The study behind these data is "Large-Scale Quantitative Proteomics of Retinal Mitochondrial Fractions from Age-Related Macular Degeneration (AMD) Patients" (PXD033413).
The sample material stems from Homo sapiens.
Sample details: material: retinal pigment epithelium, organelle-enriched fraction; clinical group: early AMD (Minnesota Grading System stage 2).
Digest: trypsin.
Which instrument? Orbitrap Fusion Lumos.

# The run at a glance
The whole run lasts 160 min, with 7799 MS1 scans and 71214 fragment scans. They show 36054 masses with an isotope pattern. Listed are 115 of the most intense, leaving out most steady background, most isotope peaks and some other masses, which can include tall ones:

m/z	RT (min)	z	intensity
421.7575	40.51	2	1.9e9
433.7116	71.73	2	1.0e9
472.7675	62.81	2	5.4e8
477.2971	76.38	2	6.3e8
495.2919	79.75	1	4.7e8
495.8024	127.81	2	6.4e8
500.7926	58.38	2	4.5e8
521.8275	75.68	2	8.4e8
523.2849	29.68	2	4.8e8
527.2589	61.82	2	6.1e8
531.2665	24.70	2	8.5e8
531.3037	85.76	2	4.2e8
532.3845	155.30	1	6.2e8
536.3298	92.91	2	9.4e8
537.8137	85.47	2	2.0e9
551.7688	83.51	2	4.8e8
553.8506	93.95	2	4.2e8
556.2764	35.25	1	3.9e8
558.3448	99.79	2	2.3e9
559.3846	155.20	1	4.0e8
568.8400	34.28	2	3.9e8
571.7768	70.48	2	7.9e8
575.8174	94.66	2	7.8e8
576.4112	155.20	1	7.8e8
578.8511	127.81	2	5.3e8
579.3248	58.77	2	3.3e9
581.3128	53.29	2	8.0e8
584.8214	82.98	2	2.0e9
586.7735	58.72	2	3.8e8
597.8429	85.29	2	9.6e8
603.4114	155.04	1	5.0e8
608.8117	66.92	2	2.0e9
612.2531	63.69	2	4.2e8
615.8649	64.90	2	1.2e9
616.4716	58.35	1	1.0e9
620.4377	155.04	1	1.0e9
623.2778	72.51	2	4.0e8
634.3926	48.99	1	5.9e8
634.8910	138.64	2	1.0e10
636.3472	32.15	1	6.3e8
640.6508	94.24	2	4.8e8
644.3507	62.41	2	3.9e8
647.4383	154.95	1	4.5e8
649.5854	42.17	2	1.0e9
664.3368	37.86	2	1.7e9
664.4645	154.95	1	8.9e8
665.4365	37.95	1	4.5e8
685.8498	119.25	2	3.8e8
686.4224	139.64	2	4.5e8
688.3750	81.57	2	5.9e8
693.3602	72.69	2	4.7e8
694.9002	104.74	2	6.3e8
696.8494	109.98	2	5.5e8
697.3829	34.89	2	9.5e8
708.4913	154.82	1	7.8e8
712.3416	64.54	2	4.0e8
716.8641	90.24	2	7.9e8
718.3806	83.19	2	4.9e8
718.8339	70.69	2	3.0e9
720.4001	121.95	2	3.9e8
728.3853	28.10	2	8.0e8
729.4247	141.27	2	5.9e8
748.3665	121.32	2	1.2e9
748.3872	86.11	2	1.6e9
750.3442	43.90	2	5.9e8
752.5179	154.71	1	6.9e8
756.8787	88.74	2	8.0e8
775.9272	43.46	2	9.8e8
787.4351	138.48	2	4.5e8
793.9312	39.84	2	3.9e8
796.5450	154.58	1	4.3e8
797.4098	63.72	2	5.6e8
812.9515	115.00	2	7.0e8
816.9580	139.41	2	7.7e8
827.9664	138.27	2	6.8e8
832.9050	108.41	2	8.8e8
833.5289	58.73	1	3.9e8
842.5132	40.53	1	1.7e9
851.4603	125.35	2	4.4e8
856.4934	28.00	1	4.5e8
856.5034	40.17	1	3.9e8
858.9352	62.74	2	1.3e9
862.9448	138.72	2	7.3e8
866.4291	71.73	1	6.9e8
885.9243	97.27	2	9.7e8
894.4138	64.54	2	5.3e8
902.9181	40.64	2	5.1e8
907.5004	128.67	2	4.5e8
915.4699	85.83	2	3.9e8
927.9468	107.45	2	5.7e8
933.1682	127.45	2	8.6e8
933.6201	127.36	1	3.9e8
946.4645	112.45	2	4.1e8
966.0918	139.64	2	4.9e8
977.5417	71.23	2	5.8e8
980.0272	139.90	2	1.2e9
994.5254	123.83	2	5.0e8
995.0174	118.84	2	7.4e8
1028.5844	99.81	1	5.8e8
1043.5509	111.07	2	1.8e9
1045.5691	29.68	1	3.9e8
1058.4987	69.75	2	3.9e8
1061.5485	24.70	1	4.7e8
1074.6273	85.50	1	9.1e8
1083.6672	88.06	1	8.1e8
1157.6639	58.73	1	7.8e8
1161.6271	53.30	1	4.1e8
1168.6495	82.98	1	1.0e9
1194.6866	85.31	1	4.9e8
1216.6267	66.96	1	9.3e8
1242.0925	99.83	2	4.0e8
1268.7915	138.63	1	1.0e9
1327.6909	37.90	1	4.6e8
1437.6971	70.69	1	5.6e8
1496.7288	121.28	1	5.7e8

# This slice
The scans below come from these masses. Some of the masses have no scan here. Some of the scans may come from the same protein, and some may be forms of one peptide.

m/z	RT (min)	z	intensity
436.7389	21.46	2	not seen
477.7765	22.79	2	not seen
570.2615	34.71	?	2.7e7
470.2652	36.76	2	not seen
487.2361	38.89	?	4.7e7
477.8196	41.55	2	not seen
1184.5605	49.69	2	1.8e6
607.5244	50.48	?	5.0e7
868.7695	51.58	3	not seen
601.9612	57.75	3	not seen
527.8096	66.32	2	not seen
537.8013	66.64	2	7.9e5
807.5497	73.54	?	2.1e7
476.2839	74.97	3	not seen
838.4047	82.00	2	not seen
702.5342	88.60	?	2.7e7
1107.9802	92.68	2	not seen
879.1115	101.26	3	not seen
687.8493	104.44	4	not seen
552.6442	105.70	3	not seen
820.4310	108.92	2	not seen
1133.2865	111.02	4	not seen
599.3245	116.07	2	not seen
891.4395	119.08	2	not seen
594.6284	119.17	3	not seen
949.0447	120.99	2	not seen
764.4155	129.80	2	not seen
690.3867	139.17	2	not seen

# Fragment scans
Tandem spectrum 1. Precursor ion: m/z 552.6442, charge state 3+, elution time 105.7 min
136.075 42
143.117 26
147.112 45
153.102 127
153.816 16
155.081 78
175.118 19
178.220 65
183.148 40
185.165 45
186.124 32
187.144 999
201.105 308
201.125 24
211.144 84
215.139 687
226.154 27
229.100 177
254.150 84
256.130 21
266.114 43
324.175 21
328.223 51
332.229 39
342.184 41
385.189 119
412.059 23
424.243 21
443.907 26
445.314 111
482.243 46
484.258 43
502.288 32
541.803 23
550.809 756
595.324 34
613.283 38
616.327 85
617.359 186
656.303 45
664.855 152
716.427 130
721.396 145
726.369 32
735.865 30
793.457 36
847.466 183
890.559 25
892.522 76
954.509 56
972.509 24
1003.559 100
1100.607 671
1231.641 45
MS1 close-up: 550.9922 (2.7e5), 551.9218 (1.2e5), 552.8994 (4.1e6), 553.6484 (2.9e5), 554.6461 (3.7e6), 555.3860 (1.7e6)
First choice: TLLPMPGVMVGDIGKK 99%
Protein: Peroxisomal acyl-coenzyme A oxidase 3 (ACOX3, O15254)
Peak identities: 147.112 -> y1; 155.081 -> internal-PG; 183.148 -> internal-LP-CO; 186.124 -> internal-GK; 187.144 -> a2; 201.105 -> internal-PM-CO; 211.144 -> internal-LP; 215.139 -> b2; 229.100 -> internal-PM; 254.150 -> internal-PGV; 328.223 -> b3; 332.229 -> y3; 342.184 -> internal-LPM; 385.189 -> internal-MPGV; 424.243 -> y8++; 445.314 -> y4; 482.243 -> internal-PMPGV; 484.258 -> internal-PGVMV; 502.288 -> y10++; 541.803 -> y11-H2O++; 550.809 -> y11++; 613.283 -> internal-PMPGVM; 616.327 -> y12++; 617.359 -> y6; 664.855 -> y13++; 716.427 -> y7; 721.396 -> y14++; 847.466 -> y8; 1003.559 -> y10; 1100.607 -> y11; 1231.641 -> y12

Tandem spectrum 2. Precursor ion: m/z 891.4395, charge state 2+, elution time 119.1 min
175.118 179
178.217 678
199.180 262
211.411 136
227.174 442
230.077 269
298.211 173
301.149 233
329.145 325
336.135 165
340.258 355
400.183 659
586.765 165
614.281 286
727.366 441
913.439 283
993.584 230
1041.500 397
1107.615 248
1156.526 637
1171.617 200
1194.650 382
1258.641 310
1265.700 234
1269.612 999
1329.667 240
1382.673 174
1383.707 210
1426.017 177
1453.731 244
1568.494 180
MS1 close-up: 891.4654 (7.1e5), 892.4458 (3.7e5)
First choice: DGGVAIIDQWIC[+57.0215]AHAR 99%
Protein: GDP-fucose protein O-fucosyltransferase 2 (POFUT2, Q9Y2G5)
Peak identities: 175.118 -> y1; 199.180 -> internal-II-CO; 227.174 -> internal-II; 230.077 -> b3; 298.211 -> internal-AII; 301.149 -> a4; 329.145 -> b4; 400.183 -> b5; 614.281 -> y5; 727.366 -> y6; 913.439 -> y7; 1041.500 -> y8; 1156.526 -> y9; 1269.612 -> y10; 1453.731 -> y12

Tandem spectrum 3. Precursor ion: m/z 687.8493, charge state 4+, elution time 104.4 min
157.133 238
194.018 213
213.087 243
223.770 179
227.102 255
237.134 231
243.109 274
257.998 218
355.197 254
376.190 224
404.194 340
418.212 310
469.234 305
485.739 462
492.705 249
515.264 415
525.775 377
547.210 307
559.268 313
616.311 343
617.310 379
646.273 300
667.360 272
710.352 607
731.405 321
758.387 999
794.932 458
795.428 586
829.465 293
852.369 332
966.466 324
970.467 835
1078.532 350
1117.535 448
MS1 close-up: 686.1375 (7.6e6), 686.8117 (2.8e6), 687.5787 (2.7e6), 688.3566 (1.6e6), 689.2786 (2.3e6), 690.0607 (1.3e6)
First choice: C[+57.0215]KIDTHN[-17.0265]IIVNQLVFPDPEKPC[+57.0215]K 30%
Protein: ATPase GET3 (GET3, O43681), if the peptide is right
Peak identities: 213.087 -> internal-PD; 227.102 -> internal-PE; 243.109 -> internal-NQ; 355.197 -> internal-PEK; 404.194 -> y3; 485.739 -> y8++; 515.264 -> y4-NH3; 559.268 -> y9++; 710.352 -> b12++; 758.387 -> y6; 852.369 -> b7; 970.467 -> y8; 1078.532 -> b9; 1117.535 -> y9

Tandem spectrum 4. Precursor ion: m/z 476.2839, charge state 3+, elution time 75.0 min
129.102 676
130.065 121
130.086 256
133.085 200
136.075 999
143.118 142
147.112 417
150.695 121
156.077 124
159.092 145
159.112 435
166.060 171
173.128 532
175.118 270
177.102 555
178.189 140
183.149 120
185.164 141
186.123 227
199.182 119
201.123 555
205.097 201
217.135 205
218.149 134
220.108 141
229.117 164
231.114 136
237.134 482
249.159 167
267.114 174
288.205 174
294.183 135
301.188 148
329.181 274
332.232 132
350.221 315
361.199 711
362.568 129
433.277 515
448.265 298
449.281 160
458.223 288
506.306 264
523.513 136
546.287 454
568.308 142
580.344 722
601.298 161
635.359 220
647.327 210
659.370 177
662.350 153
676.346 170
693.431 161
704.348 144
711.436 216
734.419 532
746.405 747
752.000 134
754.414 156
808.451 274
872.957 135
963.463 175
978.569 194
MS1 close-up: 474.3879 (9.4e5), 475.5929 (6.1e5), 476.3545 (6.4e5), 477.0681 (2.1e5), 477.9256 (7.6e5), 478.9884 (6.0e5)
First choice: VHLVGIDIFTGKK 99%
Protein: Eukaryotic translation initiation factor 5A-1 (EIF5A, P63241) (or a close relative)
Peak identities: 129.102 -> y1-H2O; 130.086 -> y1-NH3; 147.112 -> y1; 237.134 -> b2; 332.232 -> y3; 350.221 -> b3; 433.277 -> y4; 449.281 -> b4; 506.306 -> b5; 580.344 -> y5; 693.431 -> y6; 734.419 -> b7; 808.451 -> y7; 978.569 -> y9

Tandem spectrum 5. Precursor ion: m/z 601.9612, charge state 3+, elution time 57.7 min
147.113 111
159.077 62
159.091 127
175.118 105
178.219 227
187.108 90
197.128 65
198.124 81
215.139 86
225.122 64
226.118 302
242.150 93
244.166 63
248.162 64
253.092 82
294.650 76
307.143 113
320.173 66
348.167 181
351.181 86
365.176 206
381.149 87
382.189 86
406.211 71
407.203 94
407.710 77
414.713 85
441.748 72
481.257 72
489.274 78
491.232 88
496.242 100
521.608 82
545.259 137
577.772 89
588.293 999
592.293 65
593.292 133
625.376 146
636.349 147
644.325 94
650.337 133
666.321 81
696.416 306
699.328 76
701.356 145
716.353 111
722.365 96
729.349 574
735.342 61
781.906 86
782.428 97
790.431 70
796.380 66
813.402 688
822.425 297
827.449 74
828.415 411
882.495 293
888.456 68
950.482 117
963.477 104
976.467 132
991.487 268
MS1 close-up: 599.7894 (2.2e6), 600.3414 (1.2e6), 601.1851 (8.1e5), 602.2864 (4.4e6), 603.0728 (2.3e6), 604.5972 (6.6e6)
First choice: [-17.0265]-QVHPFHVYPQPGMQR 99%
Protein: BAG family molecular chaperone regulator 3 (BAG3, O95817)
Peak identities: 175.118 -> y1; 198.124 -> internal-PQ-CO; 226.118 -> internal-PQ; 294.650 -> y5++; 320.173 -> a3; 348.167 -> b3; 365.176 -> b6++; 382.189 -> internal-HPF; 407.203 -> y7++; 414.713 -> b7++; 481.257 -> internal-VHPF; 491.232 -> y4; 496.242 -> b8++; 588.293 -> y5; 592.293 -> b5; 699.328 -> y6-NH3; 701.356 -> a6; 716.353 -> y6; 729.349 -> b6; 796.380 -> y7-NH3; 813.402 -> y7; 828.415 -> b7; 976.467 -> y8; 991.487 -> b8

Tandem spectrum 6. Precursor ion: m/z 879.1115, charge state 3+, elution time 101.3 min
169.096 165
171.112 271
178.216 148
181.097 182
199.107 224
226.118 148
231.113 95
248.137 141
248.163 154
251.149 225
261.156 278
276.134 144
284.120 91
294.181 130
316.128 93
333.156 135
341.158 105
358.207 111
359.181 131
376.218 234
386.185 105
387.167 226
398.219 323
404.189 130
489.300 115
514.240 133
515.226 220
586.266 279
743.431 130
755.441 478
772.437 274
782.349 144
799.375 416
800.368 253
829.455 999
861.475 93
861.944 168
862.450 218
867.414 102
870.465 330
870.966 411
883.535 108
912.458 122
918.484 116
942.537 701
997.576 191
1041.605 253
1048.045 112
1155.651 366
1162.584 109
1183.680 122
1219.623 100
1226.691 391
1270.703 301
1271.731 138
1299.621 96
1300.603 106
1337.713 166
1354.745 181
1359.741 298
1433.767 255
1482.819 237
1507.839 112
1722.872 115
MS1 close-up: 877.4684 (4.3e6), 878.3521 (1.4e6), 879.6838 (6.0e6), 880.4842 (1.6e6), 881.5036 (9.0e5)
First choice: PTLTEEEISAMYSSVNKPGQLVNK 90%
Protein: Phosphoprotein associated with glycosphingolipid-enriched microdomains 1 (PAG1, Q9NWQ8)
Peak identities: 171.112 -> a2; 181.097 -> b2-H2O; 199.107 -> b2; 261.156 -> y2; 294.181 -> b3-H2O; 755.441 -> y7; 782.349 -> b7-H2O; 800.368 -> b7; 861.944 -> y16++; 862.450 -> y16++ isotope; 883.535 -> y8; 918.484 -> y17++; 997.576 -> y9; 1162.584 -> y21++; 1183.680 -> y11; 1270.703 -> y12; 1433.767 -> y13; 1722.872 -> y16

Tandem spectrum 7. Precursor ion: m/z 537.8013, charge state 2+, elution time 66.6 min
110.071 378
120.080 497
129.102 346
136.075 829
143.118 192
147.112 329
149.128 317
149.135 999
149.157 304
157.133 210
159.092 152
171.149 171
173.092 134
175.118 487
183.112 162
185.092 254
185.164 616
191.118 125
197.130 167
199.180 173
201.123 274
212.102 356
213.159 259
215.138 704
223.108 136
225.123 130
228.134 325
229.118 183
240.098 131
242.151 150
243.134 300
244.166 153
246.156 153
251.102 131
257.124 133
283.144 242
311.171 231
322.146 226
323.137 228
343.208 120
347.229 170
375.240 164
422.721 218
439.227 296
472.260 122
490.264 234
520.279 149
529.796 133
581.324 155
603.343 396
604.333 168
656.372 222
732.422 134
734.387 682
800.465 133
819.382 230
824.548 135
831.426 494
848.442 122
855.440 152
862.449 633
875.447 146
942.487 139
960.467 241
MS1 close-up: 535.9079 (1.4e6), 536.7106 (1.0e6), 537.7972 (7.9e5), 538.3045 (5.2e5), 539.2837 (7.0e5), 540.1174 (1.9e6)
First choice: VLQMLDTVR 99%
Protein: Kinase D-interacting substrate of 220 kDa (KIDINS220, Q9ULH0)
Peak identities: 175.118 -> y1; 185.164 -> a2; 213.159 -> b2; 375.240 -> y3; 422.721 -> y7-H2O++; 472.260 -> b4; 490.264 -> y4; 603.343 -> y5; 734.387 -> y6; 862.449 -> y7

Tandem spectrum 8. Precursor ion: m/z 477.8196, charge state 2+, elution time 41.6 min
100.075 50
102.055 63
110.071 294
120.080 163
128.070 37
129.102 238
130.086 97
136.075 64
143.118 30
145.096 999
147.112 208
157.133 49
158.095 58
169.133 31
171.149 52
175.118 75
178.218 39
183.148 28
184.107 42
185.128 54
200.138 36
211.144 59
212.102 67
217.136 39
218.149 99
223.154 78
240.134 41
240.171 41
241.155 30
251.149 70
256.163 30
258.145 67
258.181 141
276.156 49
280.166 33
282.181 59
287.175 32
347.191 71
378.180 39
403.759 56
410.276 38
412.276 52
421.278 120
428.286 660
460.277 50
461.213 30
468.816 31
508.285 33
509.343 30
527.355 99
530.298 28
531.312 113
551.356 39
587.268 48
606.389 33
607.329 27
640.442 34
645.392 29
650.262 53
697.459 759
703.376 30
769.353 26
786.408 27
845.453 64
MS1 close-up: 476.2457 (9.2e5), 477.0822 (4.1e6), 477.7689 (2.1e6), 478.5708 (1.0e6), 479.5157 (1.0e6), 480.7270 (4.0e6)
First choice: LSKVAPVLK 40%; alternatively LSKVAPVIK 40%
Protein: Cysteine sulfinic acid decarboxylase (CSAD, Q9Y600) (or a close relative)
Peak identities for the first candidate: 129.102 -> y1-H2O; 130.086 -> y1-NH3; 147.112 -> y1; 410.276 -> b4-H2O; 412.276 -> y8-H2O++; 421.278 -> y8++; 428.286 -> b4; 468.816 -> precursor-H2O++; 527.355 -> y5

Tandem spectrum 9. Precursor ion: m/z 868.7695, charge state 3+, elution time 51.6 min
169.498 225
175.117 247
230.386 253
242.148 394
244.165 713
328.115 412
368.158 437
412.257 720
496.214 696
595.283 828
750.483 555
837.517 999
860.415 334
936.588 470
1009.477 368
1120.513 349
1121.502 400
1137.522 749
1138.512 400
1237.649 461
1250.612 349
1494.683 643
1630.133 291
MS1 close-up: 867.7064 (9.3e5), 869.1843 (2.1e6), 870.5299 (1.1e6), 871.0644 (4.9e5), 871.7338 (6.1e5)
First choice: TEHQVPSSVSSPDDAMVSPLKPAPK 90%
Protein: Cordon-bleu protein-like 1 (COBLL1, Q53SF7)
Peak identities: 244.165 -> y2; 328.115 -> internal-PDD; 368.158 -> b3; 412.257 -> y4; 496.214 -> b4; 595.283 -> b5; 750.483 -> y7; 837.517 -> y8; 936.588 -> y9

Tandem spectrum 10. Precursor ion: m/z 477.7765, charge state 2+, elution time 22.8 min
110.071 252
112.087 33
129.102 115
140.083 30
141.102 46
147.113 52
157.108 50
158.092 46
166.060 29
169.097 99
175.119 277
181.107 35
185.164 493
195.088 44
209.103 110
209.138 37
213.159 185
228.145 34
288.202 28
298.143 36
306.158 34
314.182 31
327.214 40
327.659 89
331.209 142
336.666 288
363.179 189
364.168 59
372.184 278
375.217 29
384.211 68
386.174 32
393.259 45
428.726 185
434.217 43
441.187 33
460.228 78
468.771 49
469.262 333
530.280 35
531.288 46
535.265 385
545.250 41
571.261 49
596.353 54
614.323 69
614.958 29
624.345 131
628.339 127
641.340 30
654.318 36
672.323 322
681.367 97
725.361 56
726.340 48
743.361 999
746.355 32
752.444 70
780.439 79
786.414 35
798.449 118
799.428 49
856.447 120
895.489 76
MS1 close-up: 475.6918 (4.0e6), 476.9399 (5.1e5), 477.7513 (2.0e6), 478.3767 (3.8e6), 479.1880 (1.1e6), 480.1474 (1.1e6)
First choice: RAVPAEGVR 99%
Protein: Mannosyl-oligosaccharide glucosidase (MOGS, Q13724)
Peak identities: 112.087 -> imm(R-NH3); 157.108 -> y1-H2O; 158.092 -> y1-NH3; 175.119 -> y1; 228.145 -> b2; 306.158 -> y6-NH3++; 314.182 -> y3-NH3; 327.214 -> b3; 331.209 -> y3; 468.771 -> precursor-H2O++; 469.262 -> precursor-NH3++; 531.288 -> y5; 596.353 -> a6; 624.345 -> b6; 628.339 -> y6; 681.367 -> b7; 752.444 -> a8; 780.439 -> b8; 798.449 -> y8

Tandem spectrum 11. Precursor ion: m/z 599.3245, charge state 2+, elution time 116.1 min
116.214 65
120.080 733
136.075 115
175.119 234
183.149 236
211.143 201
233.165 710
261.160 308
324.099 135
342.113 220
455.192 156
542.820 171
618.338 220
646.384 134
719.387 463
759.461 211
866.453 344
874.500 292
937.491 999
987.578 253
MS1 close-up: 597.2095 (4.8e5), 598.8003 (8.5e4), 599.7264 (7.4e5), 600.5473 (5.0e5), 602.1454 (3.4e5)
First choice: FLAFTC[+57.0215]GLLR 99%
Protein: Trafficking protein particle complex subunit 6A (TRAPPC6A, O75865)
Peak identities: 120.080 -> imm(F); 175.119 -> y1; 233.165 -> a2; 261.160 -> b2; 618.338 -> y5; 719.387 -> y6; 866.453 -> y7; 937.491 -> y8

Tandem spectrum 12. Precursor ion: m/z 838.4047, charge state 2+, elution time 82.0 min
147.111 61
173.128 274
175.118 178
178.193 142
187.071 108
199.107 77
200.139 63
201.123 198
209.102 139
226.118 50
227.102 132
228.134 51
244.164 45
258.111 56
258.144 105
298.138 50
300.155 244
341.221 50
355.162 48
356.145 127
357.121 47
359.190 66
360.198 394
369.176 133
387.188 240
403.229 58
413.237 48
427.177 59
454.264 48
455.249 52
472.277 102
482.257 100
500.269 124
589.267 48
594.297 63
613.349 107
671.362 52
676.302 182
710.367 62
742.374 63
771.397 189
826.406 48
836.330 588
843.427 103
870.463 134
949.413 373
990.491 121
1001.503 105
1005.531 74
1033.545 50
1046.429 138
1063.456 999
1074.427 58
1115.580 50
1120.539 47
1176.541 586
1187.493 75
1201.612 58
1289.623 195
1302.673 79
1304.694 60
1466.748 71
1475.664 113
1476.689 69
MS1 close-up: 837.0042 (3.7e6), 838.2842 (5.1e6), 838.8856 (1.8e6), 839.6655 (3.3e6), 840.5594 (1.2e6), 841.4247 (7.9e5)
First choice: SLGELINIC[+57.0215]SNDGQR 99%
Protein: ATP-binding cassette sub-family C member 5 (ABCC5, O15440)
Peak identities: 173.128 -> a2; 175.118 -> y1; 187.071 -> internal-GE; 200.139 -> internal-IN-CO; 201.123 -> b2; 228.134 -> internal-IN; 258.144 -> b3; 300.155 -> internal-LGE; 359.190 -> a4; 360.198 -> y3; 369.176 -> b4-H2O; 387.188 -> b4; 413.237 -> internal-LGEL; 472.277 -> a5; 482.257 -> b5-H2O; 500.269 -> b5; 589.267 -> y5; 613.349 -> b6; 676.302 -> y6; 710.367 -> b7-NH3; 836.330 -> y7; 949.413 -> y8; 1046.429 -> y9-NH3; 1063.456 -> y9; 1176.541 -> y10; 1289.623 -> y11

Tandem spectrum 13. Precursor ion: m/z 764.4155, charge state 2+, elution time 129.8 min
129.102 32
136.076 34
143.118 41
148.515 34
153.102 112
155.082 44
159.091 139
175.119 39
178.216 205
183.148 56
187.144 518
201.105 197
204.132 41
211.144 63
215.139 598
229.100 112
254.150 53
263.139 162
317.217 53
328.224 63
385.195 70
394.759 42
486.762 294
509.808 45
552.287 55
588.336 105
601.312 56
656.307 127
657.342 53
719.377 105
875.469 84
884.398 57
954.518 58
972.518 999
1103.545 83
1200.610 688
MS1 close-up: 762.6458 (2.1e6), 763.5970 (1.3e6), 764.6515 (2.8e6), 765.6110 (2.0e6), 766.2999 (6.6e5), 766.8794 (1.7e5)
Compared with scan 1, the neutral mass is about 128.09 Da lighter. Shared peaks include scan 1's b2 and b3. Moved by the same mass: scan 1's y3 to 204.132 (y2 here), y4 to 317.217 (y3 here), y7 to 588.336 (y6 here), y8 to 719.377 (y7 here), y10 to 875.469 (y9 here).
First choice: TLLPMPGVMVGDIGK 99%
Protein: Peroxisomal acyl-coenzyme A oxidase 3 (ACOX3, O15254)
Peak identities: 129.102 -> y1-H2O; 155.082 -> internal-PG; 183.148 -> internal-LP-CO; 187.144 -> a2; 201.105 -> internal-PM-CO; 204.132 -> y2; 211.144 -> internal-LP; 215.139 -> b2; 229.100 -> internal-PM; 254.150 -> internal-PGV; 317.217 -> y3; 328.224 -> b3; 486.762 -> y10++; 552.287 -> y11++; 588.336 -> y6; 657.342 -> y13++; 719.377 -> y7; 875.469 -> y9; 954.518 -> y10-H2O; 972.518 -> y10; 1103.545 -> y11; 1200.610 -> y12

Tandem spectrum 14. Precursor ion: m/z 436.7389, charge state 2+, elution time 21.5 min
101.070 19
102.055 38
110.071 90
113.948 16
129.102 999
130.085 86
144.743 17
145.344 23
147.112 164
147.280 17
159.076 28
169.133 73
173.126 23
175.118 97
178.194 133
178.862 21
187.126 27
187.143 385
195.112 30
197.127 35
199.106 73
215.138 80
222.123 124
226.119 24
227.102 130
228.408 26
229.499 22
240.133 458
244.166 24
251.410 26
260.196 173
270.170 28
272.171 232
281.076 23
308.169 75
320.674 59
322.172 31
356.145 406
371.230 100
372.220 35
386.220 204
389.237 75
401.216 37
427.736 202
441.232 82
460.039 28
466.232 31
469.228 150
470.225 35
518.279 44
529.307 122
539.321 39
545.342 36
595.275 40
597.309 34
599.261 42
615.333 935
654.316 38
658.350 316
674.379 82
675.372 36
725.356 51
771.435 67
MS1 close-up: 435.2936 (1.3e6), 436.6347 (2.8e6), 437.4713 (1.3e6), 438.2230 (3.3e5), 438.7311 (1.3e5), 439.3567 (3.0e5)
First choice: EKPEEIK 90%
Peak identities: 102.055 -> a1; 129.102 -> y1-H2O; 130.085 -> y1-NH3; 147.112 -> y1; 240.133 -> b2-H2O; 260.196 -> y2; 308.169 -> y5++; 356.145 -> internal-PEE; 371.230 -> y3-H2O; 372.220 -> y6++; 389.237 -> y3; 427.736 -> precursor-H2O++; 466.232 -> b4-H2O; 469.228 -> internal-PEEI; 518.279 -> y4; 595.275 -> b5-H2O; 615.333 -> y5

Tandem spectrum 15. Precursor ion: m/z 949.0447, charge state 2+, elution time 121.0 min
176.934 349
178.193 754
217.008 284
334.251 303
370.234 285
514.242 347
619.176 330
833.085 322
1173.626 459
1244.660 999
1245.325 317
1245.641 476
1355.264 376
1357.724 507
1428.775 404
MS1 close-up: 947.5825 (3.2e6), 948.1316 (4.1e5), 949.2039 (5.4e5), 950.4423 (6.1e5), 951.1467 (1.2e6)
First choice: KGGILAIASLIGVEGGNATR 60%
Protein: Serine/threonine-protein kinase mTOR (MTOR, P42345), if the peptide is right
Peak identities: 1173.626 -> y12; 1244.660 -> y13; 1357.724 -> y14; 1428.775 -> y15

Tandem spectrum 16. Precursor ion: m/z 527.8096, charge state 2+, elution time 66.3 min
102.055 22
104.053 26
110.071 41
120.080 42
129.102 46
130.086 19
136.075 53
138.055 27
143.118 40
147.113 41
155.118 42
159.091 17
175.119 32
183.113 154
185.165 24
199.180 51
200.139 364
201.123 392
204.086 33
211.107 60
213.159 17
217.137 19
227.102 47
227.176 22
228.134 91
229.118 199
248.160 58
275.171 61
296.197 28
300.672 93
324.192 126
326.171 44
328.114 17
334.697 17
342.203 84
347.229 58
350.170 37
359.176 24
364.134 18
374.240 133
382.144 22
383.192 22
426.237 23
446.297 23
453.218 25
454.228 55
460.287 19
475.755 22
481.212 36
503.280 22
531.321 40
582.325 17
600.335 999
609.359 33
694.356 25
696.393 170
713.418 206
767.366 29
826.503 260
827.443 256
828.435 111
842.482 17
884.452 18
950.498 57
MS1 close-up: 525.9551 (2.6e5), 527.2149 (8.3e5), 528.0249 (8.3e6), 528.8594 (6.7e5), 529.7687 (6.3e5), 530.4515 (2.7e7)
First choice: EVLLPEVGAK 99%
Protein: Mannosyl-oligosaccharide glucosidase (MOGS, Q13724)
Peak identities: 102.055 -> a1; 129.102 -> y1-H2O; 130.086 -> y1-NH3; 147.113 -> y1; 185.165 -> internal-VL-CO; 199.180 -> internal-LL-CO; 200.139 -> y2-H2O; 201.123 -> a2; 211.107 -> b2-H2O; 213.159 -> internal-VL; 227.102 -> internal-PE; 227.176 -> internal-LL; 228.134 -> internal-VGA; 229.118 -> b2; 275.171 -> y3; 300.672 -> y6++; 324.192 -> b3-H2O; 326.171 -> internal-PEV; 342.203 -> b3; 374.240 -> y4; 383.192 -> internal-PEVG; 454.228 -> internal-PEVGA; 503.280 -> y5; 582.325 -> y6-H2O; 600.335 -> y6; 696.393 -> y7-NH3; 713.418 -> y7; 826.503 -> y8

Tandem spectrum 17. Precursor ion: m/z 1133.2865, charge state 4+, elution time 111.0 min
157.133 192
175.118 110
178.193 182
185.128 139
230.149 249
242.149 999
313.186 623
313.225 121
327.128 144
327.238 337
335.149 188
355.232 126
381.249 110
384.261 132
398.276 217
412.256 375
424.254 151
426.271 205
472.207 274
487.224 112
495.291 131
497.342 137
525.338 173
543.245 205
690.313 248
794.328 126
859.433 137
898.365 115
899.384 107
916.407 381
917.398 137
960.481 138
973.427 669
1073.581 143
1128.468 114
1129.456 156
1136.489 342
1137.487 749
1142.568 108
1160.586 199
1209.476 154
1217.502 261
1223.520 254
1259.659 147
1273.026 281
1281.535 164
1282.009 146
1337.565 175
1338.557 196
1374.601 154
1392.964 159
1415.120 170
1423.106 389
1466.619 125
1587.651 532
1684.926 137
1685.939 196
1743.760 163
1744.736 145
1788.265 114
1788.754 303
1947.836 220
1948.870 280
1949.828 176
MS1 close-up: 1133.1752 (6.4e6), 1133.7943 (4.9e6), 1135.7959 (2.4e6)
First choice: none found

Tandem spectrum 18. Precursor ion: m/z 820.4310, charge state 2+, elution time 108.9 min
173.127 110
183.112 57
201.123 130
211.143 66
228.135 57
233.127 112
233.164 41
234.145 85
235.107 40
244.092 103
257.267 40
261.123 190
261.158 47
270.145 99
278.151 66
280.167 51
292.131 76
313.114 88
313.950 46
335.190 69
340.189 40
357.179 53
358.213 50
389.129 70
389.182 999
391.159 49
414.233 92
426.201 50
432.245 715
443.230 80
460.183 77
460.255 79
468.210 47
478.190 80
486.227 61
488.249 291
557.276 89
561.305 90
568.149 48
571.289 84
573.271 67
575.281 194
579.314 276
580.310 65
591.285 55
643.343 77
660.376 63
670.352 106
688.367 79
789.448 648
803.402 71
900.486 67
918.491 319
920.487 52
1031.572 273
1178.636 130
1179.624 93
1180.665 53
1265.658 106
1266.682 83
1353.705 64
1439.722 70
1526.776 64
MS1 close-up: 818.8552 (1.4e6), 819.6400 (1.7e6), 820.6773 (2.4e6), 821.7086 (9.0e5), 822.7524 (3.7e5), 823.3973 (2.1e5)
First choice: ISSSSFIEPIFPTSK 99%
Protein: Protein O-mannosyl-transferase TMTC3 (TMTC3, Q6ZXV5)
Peak identities: 173.127 -> a2; 183.112 -> b2-H2O; 201.123 -> b2; 211.143 -> internal-PI; 233.164 -> internal-FI-CO; 234.145 -> y2; 235.107 -> internal-SF; 261.158 -> internal-FI; 270.145 -> b3-H2O; 335.190 -> y3; 357.179 -> b4-H2O; 358.213 -> internal-PIF; 414.233 -> y4-H2O; 432.245 -> y4; 561.305 -> y5-H2O; 579.314 -> y5; 591.285 -> b6-H2O; 643.343 -> internal-PIFPTS; 789.448 -> y7; 900.486 -> y8-H2O; 918.491 -> y8; 1031.572 -> y9; 1178.636 -> y10; 1265.658 -> y11; 1439.722 -> y13; 1526.776 -> y14

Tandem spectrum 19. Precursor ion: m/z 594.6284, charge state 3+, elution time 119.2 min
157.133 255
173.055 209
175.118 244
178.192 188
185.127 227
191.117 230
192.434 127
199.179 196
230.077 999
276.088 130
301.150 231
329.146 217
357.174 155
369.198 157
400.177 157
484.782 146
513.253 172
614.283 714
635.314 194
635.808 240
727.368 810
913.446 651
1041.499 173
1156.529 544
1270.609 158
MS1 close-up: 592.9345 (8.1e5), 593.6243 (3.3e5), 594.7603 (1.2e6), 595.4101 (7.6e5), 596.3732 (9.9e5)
Same neutral mass as scan 2, at another charge and at about the same time. Recurring here: scan 2's b4, b5, y1, y5, y6, y7, y8 and y9.
First choice: DGGVAIIDQWIC[+57.0215]AHAR 99%
Protein: GDP-fucose protein O-fucosyltransferase 2 (POFUT2, Q9Y2G5)
Peak identities: 157.133 -> internal-AI-CO; 173.055 -> b2; 175.118 -> y1; 185.127 -> internal-AI; 230.077 -> b3; 301.150 -> a4; 329.146 -> b4; 357.174 -> internal-IDQ; 400.177 -> b5; 614.283 -> y5; 635.314 -> y10++; 727.368 -> y6; 913.446 -> y7; 1041.499 -> y8; 1156.529 -> y9

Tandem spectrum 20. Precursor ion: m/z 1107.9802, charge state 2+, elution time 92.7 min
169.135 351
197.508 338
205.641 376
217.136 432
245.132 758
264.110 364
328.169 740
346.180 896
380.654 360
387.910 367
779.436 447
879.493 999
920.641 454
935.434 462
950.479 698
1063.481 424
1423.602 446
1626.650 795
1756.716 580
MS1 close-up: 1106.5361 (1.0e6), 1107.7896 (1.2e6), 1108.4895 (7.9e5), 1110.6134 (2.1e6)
First choice: LMTIMDSMNDQELDSTDGAK 90%
Protein: Signal recognition particle subunit SRP54 (SRP54, P61011)
Peak identities: 217.136 -> a2; 245.132 -> b2; 328.169 -> b3-H2O; 346.180 -> b3; 935.434 -> y9; 1063.481 -> y10; 1423.602 -> y13; 1756.716 -> y16

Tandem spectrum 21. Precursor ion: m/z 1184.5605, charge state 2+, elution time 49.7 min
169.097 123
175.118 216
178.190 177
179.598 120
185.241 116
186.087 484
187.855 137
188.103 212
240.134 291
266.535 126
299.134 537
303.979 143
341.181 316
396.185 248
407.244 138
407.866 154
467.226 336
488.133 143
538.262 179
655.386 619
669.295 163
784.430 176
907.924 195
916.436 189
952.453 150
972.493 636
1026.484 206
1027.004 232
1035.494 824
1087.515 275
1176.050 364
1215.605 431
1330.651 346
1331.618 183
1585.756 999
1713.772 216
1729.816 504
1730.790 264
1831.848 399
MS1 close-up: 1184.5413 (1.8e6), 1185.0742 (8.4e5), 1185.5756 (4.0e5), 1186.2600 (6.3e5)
First choice: [+42.0106]-AGQPAATGSPSADKDGMEPNVVAR 99%
Protein: Protein C3orf33 (C3orf33, Q6P1S2)
Peak identities: 169.097 -> internal-PA; 175.118 -> y1; 186.087 -> internal-GQ; 240.134 -> internal-PAA; 299.134 -> b3; 341.181 -> internal-PAAT; 396.185 -> b4; 467.226 -> b5; 538.262 -> b6; 655.386 -> y6; 784.430 -> y7; 972.493 -> y9; 1026.484 -> y21-H2O++; 1035.494 -> y21++; 1087.515 -> y10; 1176.050 -> precursor-NH3++; 1215.605 -> y11; 1330.651 -> y12; 1585.756 -> y15; 1729.816 -> y17

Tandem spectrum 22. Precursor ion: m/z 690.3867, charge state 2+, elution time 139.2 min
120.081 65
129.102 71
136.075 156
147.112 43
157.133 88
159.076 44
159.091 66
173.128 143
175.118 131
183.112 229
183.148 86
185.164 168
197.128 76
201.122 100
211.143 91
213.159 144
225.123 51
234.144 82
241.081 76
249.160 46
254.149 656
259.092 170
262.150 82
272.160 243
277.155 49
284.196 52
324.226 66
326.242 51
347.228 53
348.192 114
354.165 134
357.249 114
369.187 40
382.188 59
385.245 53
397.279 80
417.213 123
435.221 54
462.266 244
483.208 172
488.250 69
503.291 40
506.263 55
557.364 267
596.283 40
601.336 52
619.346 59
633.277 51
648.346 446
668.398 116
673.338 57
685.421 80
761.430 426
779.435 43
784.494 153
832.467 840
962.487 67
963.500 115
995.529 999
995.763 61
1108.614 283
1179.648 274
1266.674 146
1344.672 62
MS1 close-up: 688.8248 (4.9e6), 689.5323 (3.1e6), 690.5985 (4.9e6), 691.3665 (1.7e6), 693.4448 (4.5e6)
First choice: LSALYALWSLSR 99%
Protein: Peroxisomal acyl-coenzyme A oxidase 3 (ACOX3, O15254)
Peak identities: 136.075 -> imm(Y); 159.076 -> internal-SA; 159.091 -> imm(W); 173.128 -> a2; 175.118 -> y1; 183.112 -> b2-H2O; 201.122 -> b2; 249.160 -> internal-LY-CO; 254.149 -> b3-H2O; 262.150 -> y2; 272.160 -> b3; 277.155 -> internal-LY; 348.192 -> internal-ALY; 357.249 -> a4; 385.245 -> b4; 435.221 -> internal-SALY; 462.266 -> y4; 601.336 -> b6-H2O; 619.346 -> b6; 648.346 -> y5; 761.430 -> y6; 832.467 -> y7; 995.529 -> y8; 1108.614 -> y9; 1179.648 -> y10; 1266.674 -> y11

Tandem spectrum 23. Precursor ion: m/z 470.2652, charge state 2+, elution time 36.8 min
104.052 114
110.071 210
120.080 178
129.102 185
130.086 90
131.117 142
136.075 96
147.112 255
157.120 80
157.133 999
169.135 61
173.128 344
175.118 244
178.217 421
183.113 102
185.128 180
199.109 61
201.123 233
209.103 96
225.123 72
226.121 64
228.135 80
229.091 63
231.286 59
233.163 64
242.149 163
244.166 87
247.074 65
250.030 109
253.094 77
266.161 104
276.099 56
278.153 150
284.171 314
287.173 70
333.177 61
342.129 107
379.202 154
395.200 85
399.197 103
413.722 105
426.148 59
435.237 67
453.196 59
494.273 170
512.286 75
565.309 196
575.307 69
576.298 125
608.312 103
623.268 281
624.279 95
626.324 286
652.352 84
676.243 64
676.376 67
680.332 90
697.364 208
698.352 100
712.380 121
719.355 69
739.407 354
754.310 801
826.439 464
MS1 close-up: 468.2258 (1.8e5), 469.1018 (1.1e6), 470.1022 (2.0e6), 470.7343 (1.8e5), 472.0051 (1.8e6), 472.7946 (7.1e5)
First choice: LSLNLDHK 99%
Protein: Multifunctional procollagen lysine hydroxylase and glycosyltransferase LH3 (PLOD3, O60568)
Peak identities: 110.071 -> imm(H); 129.102 -> y1-H2O; 130.086 -> y1-NH3; 147.112 -> y1; 173.128 -> a2; 183.113 -> b2-H2O; 201.123 -> b2; 266.161 -> y2-H2O; 284.171 -> y2; 399.197 -> y3; 413.722 -> y7++; 494.273 -> y4-H2O; 512.286 -> y4; 608.312 -> y5-H2O; 626.324 -> y5; 739.407 -> y6; 826.439 -> y7

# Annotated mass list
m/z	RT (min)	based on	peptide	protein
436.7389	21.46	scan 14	EKPEEIK	-
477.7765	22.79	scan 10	RAVPAEGVR	MOGS
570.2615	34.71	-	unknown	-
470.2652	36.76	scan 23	LSLNLDHK	PLOD3
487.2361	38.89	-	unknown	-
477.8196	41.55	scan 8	LSKVAPVLK (I or L uncertain)	CSAD (or a close relative)
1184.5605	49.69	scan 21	[+42.0106]-AGQPAATGSPSADKDGMEPNVVAR	C3orf33
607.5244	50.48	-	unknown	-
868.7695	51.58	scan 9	TEHQVPSSVSSPDDAMVSPLKPAPK	COBLL1
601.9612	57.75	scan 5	[-17.0265]-QVHPFHVYPQPGMQR	BAG3
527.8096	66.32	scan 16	EVLLPEVGAK	MOGS
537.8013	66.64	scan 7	VLQMLDTVR	KIDINS220
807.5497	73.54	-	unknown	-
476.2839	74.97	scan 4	VHLVGIDIFTGKK	EIF5A (or a close relative)
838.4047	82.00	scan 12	SLGELINIC[+57.0215]SNDGQR	ABCC5
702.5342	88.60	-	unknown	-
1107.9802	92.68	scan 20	LMTIMDSMNDQELDSTDGAK	SRP54
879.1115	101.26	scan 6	PTLTEEEISAMYSSVNKPGQLVNK	PAG1
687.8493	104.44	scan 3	C[+57.0215]KIDTHN[-17.0265]IIVNQLVFPDPEKPC[+57.0215]K (only a guess)	GET3, if the peptide is right
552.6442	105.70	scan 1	TLLPMPGVMVGDIGKK	ACOX3
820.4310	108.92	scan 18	ISSSSFIEPIFPTSK	TMTC3
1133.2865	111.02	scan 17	unknown	-
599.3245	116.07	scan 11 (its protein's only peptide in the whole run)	FLAFTC[+57.0215]GLLR	TRAPPC6A (rests on one peptide)
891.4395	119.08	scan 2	DGGVAIIDQWIC[+57.0215]AHAR	POFUT2
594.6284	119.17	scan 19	DGGVAIIDQWIC[+57.0215]AHAR	POFUT2
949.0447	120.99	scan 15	KGGILAIASLIGVEGGNATR (uncertain)	MTOR, if the peptide is right
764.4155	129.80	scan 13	TLLPMPGVMVGDIGK	ACOX3
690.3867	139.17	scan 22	LSALYALWSLSR	ACOX3

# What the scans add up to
- Scans 1, 13 and 22: 3 peptides of Peroxisomal acyl-coenzyme A oxidase 3 (ACOX3, O15254). These scans cover residues 235-250 and 591-602 of its 700 residues.
- Scans 10 and 16: 2 peptides of Mannosyl-oligosaccharide glucosidase (MOGS, Q13724). These scans cover residues 9-17 and 215-224 of its 837 residues.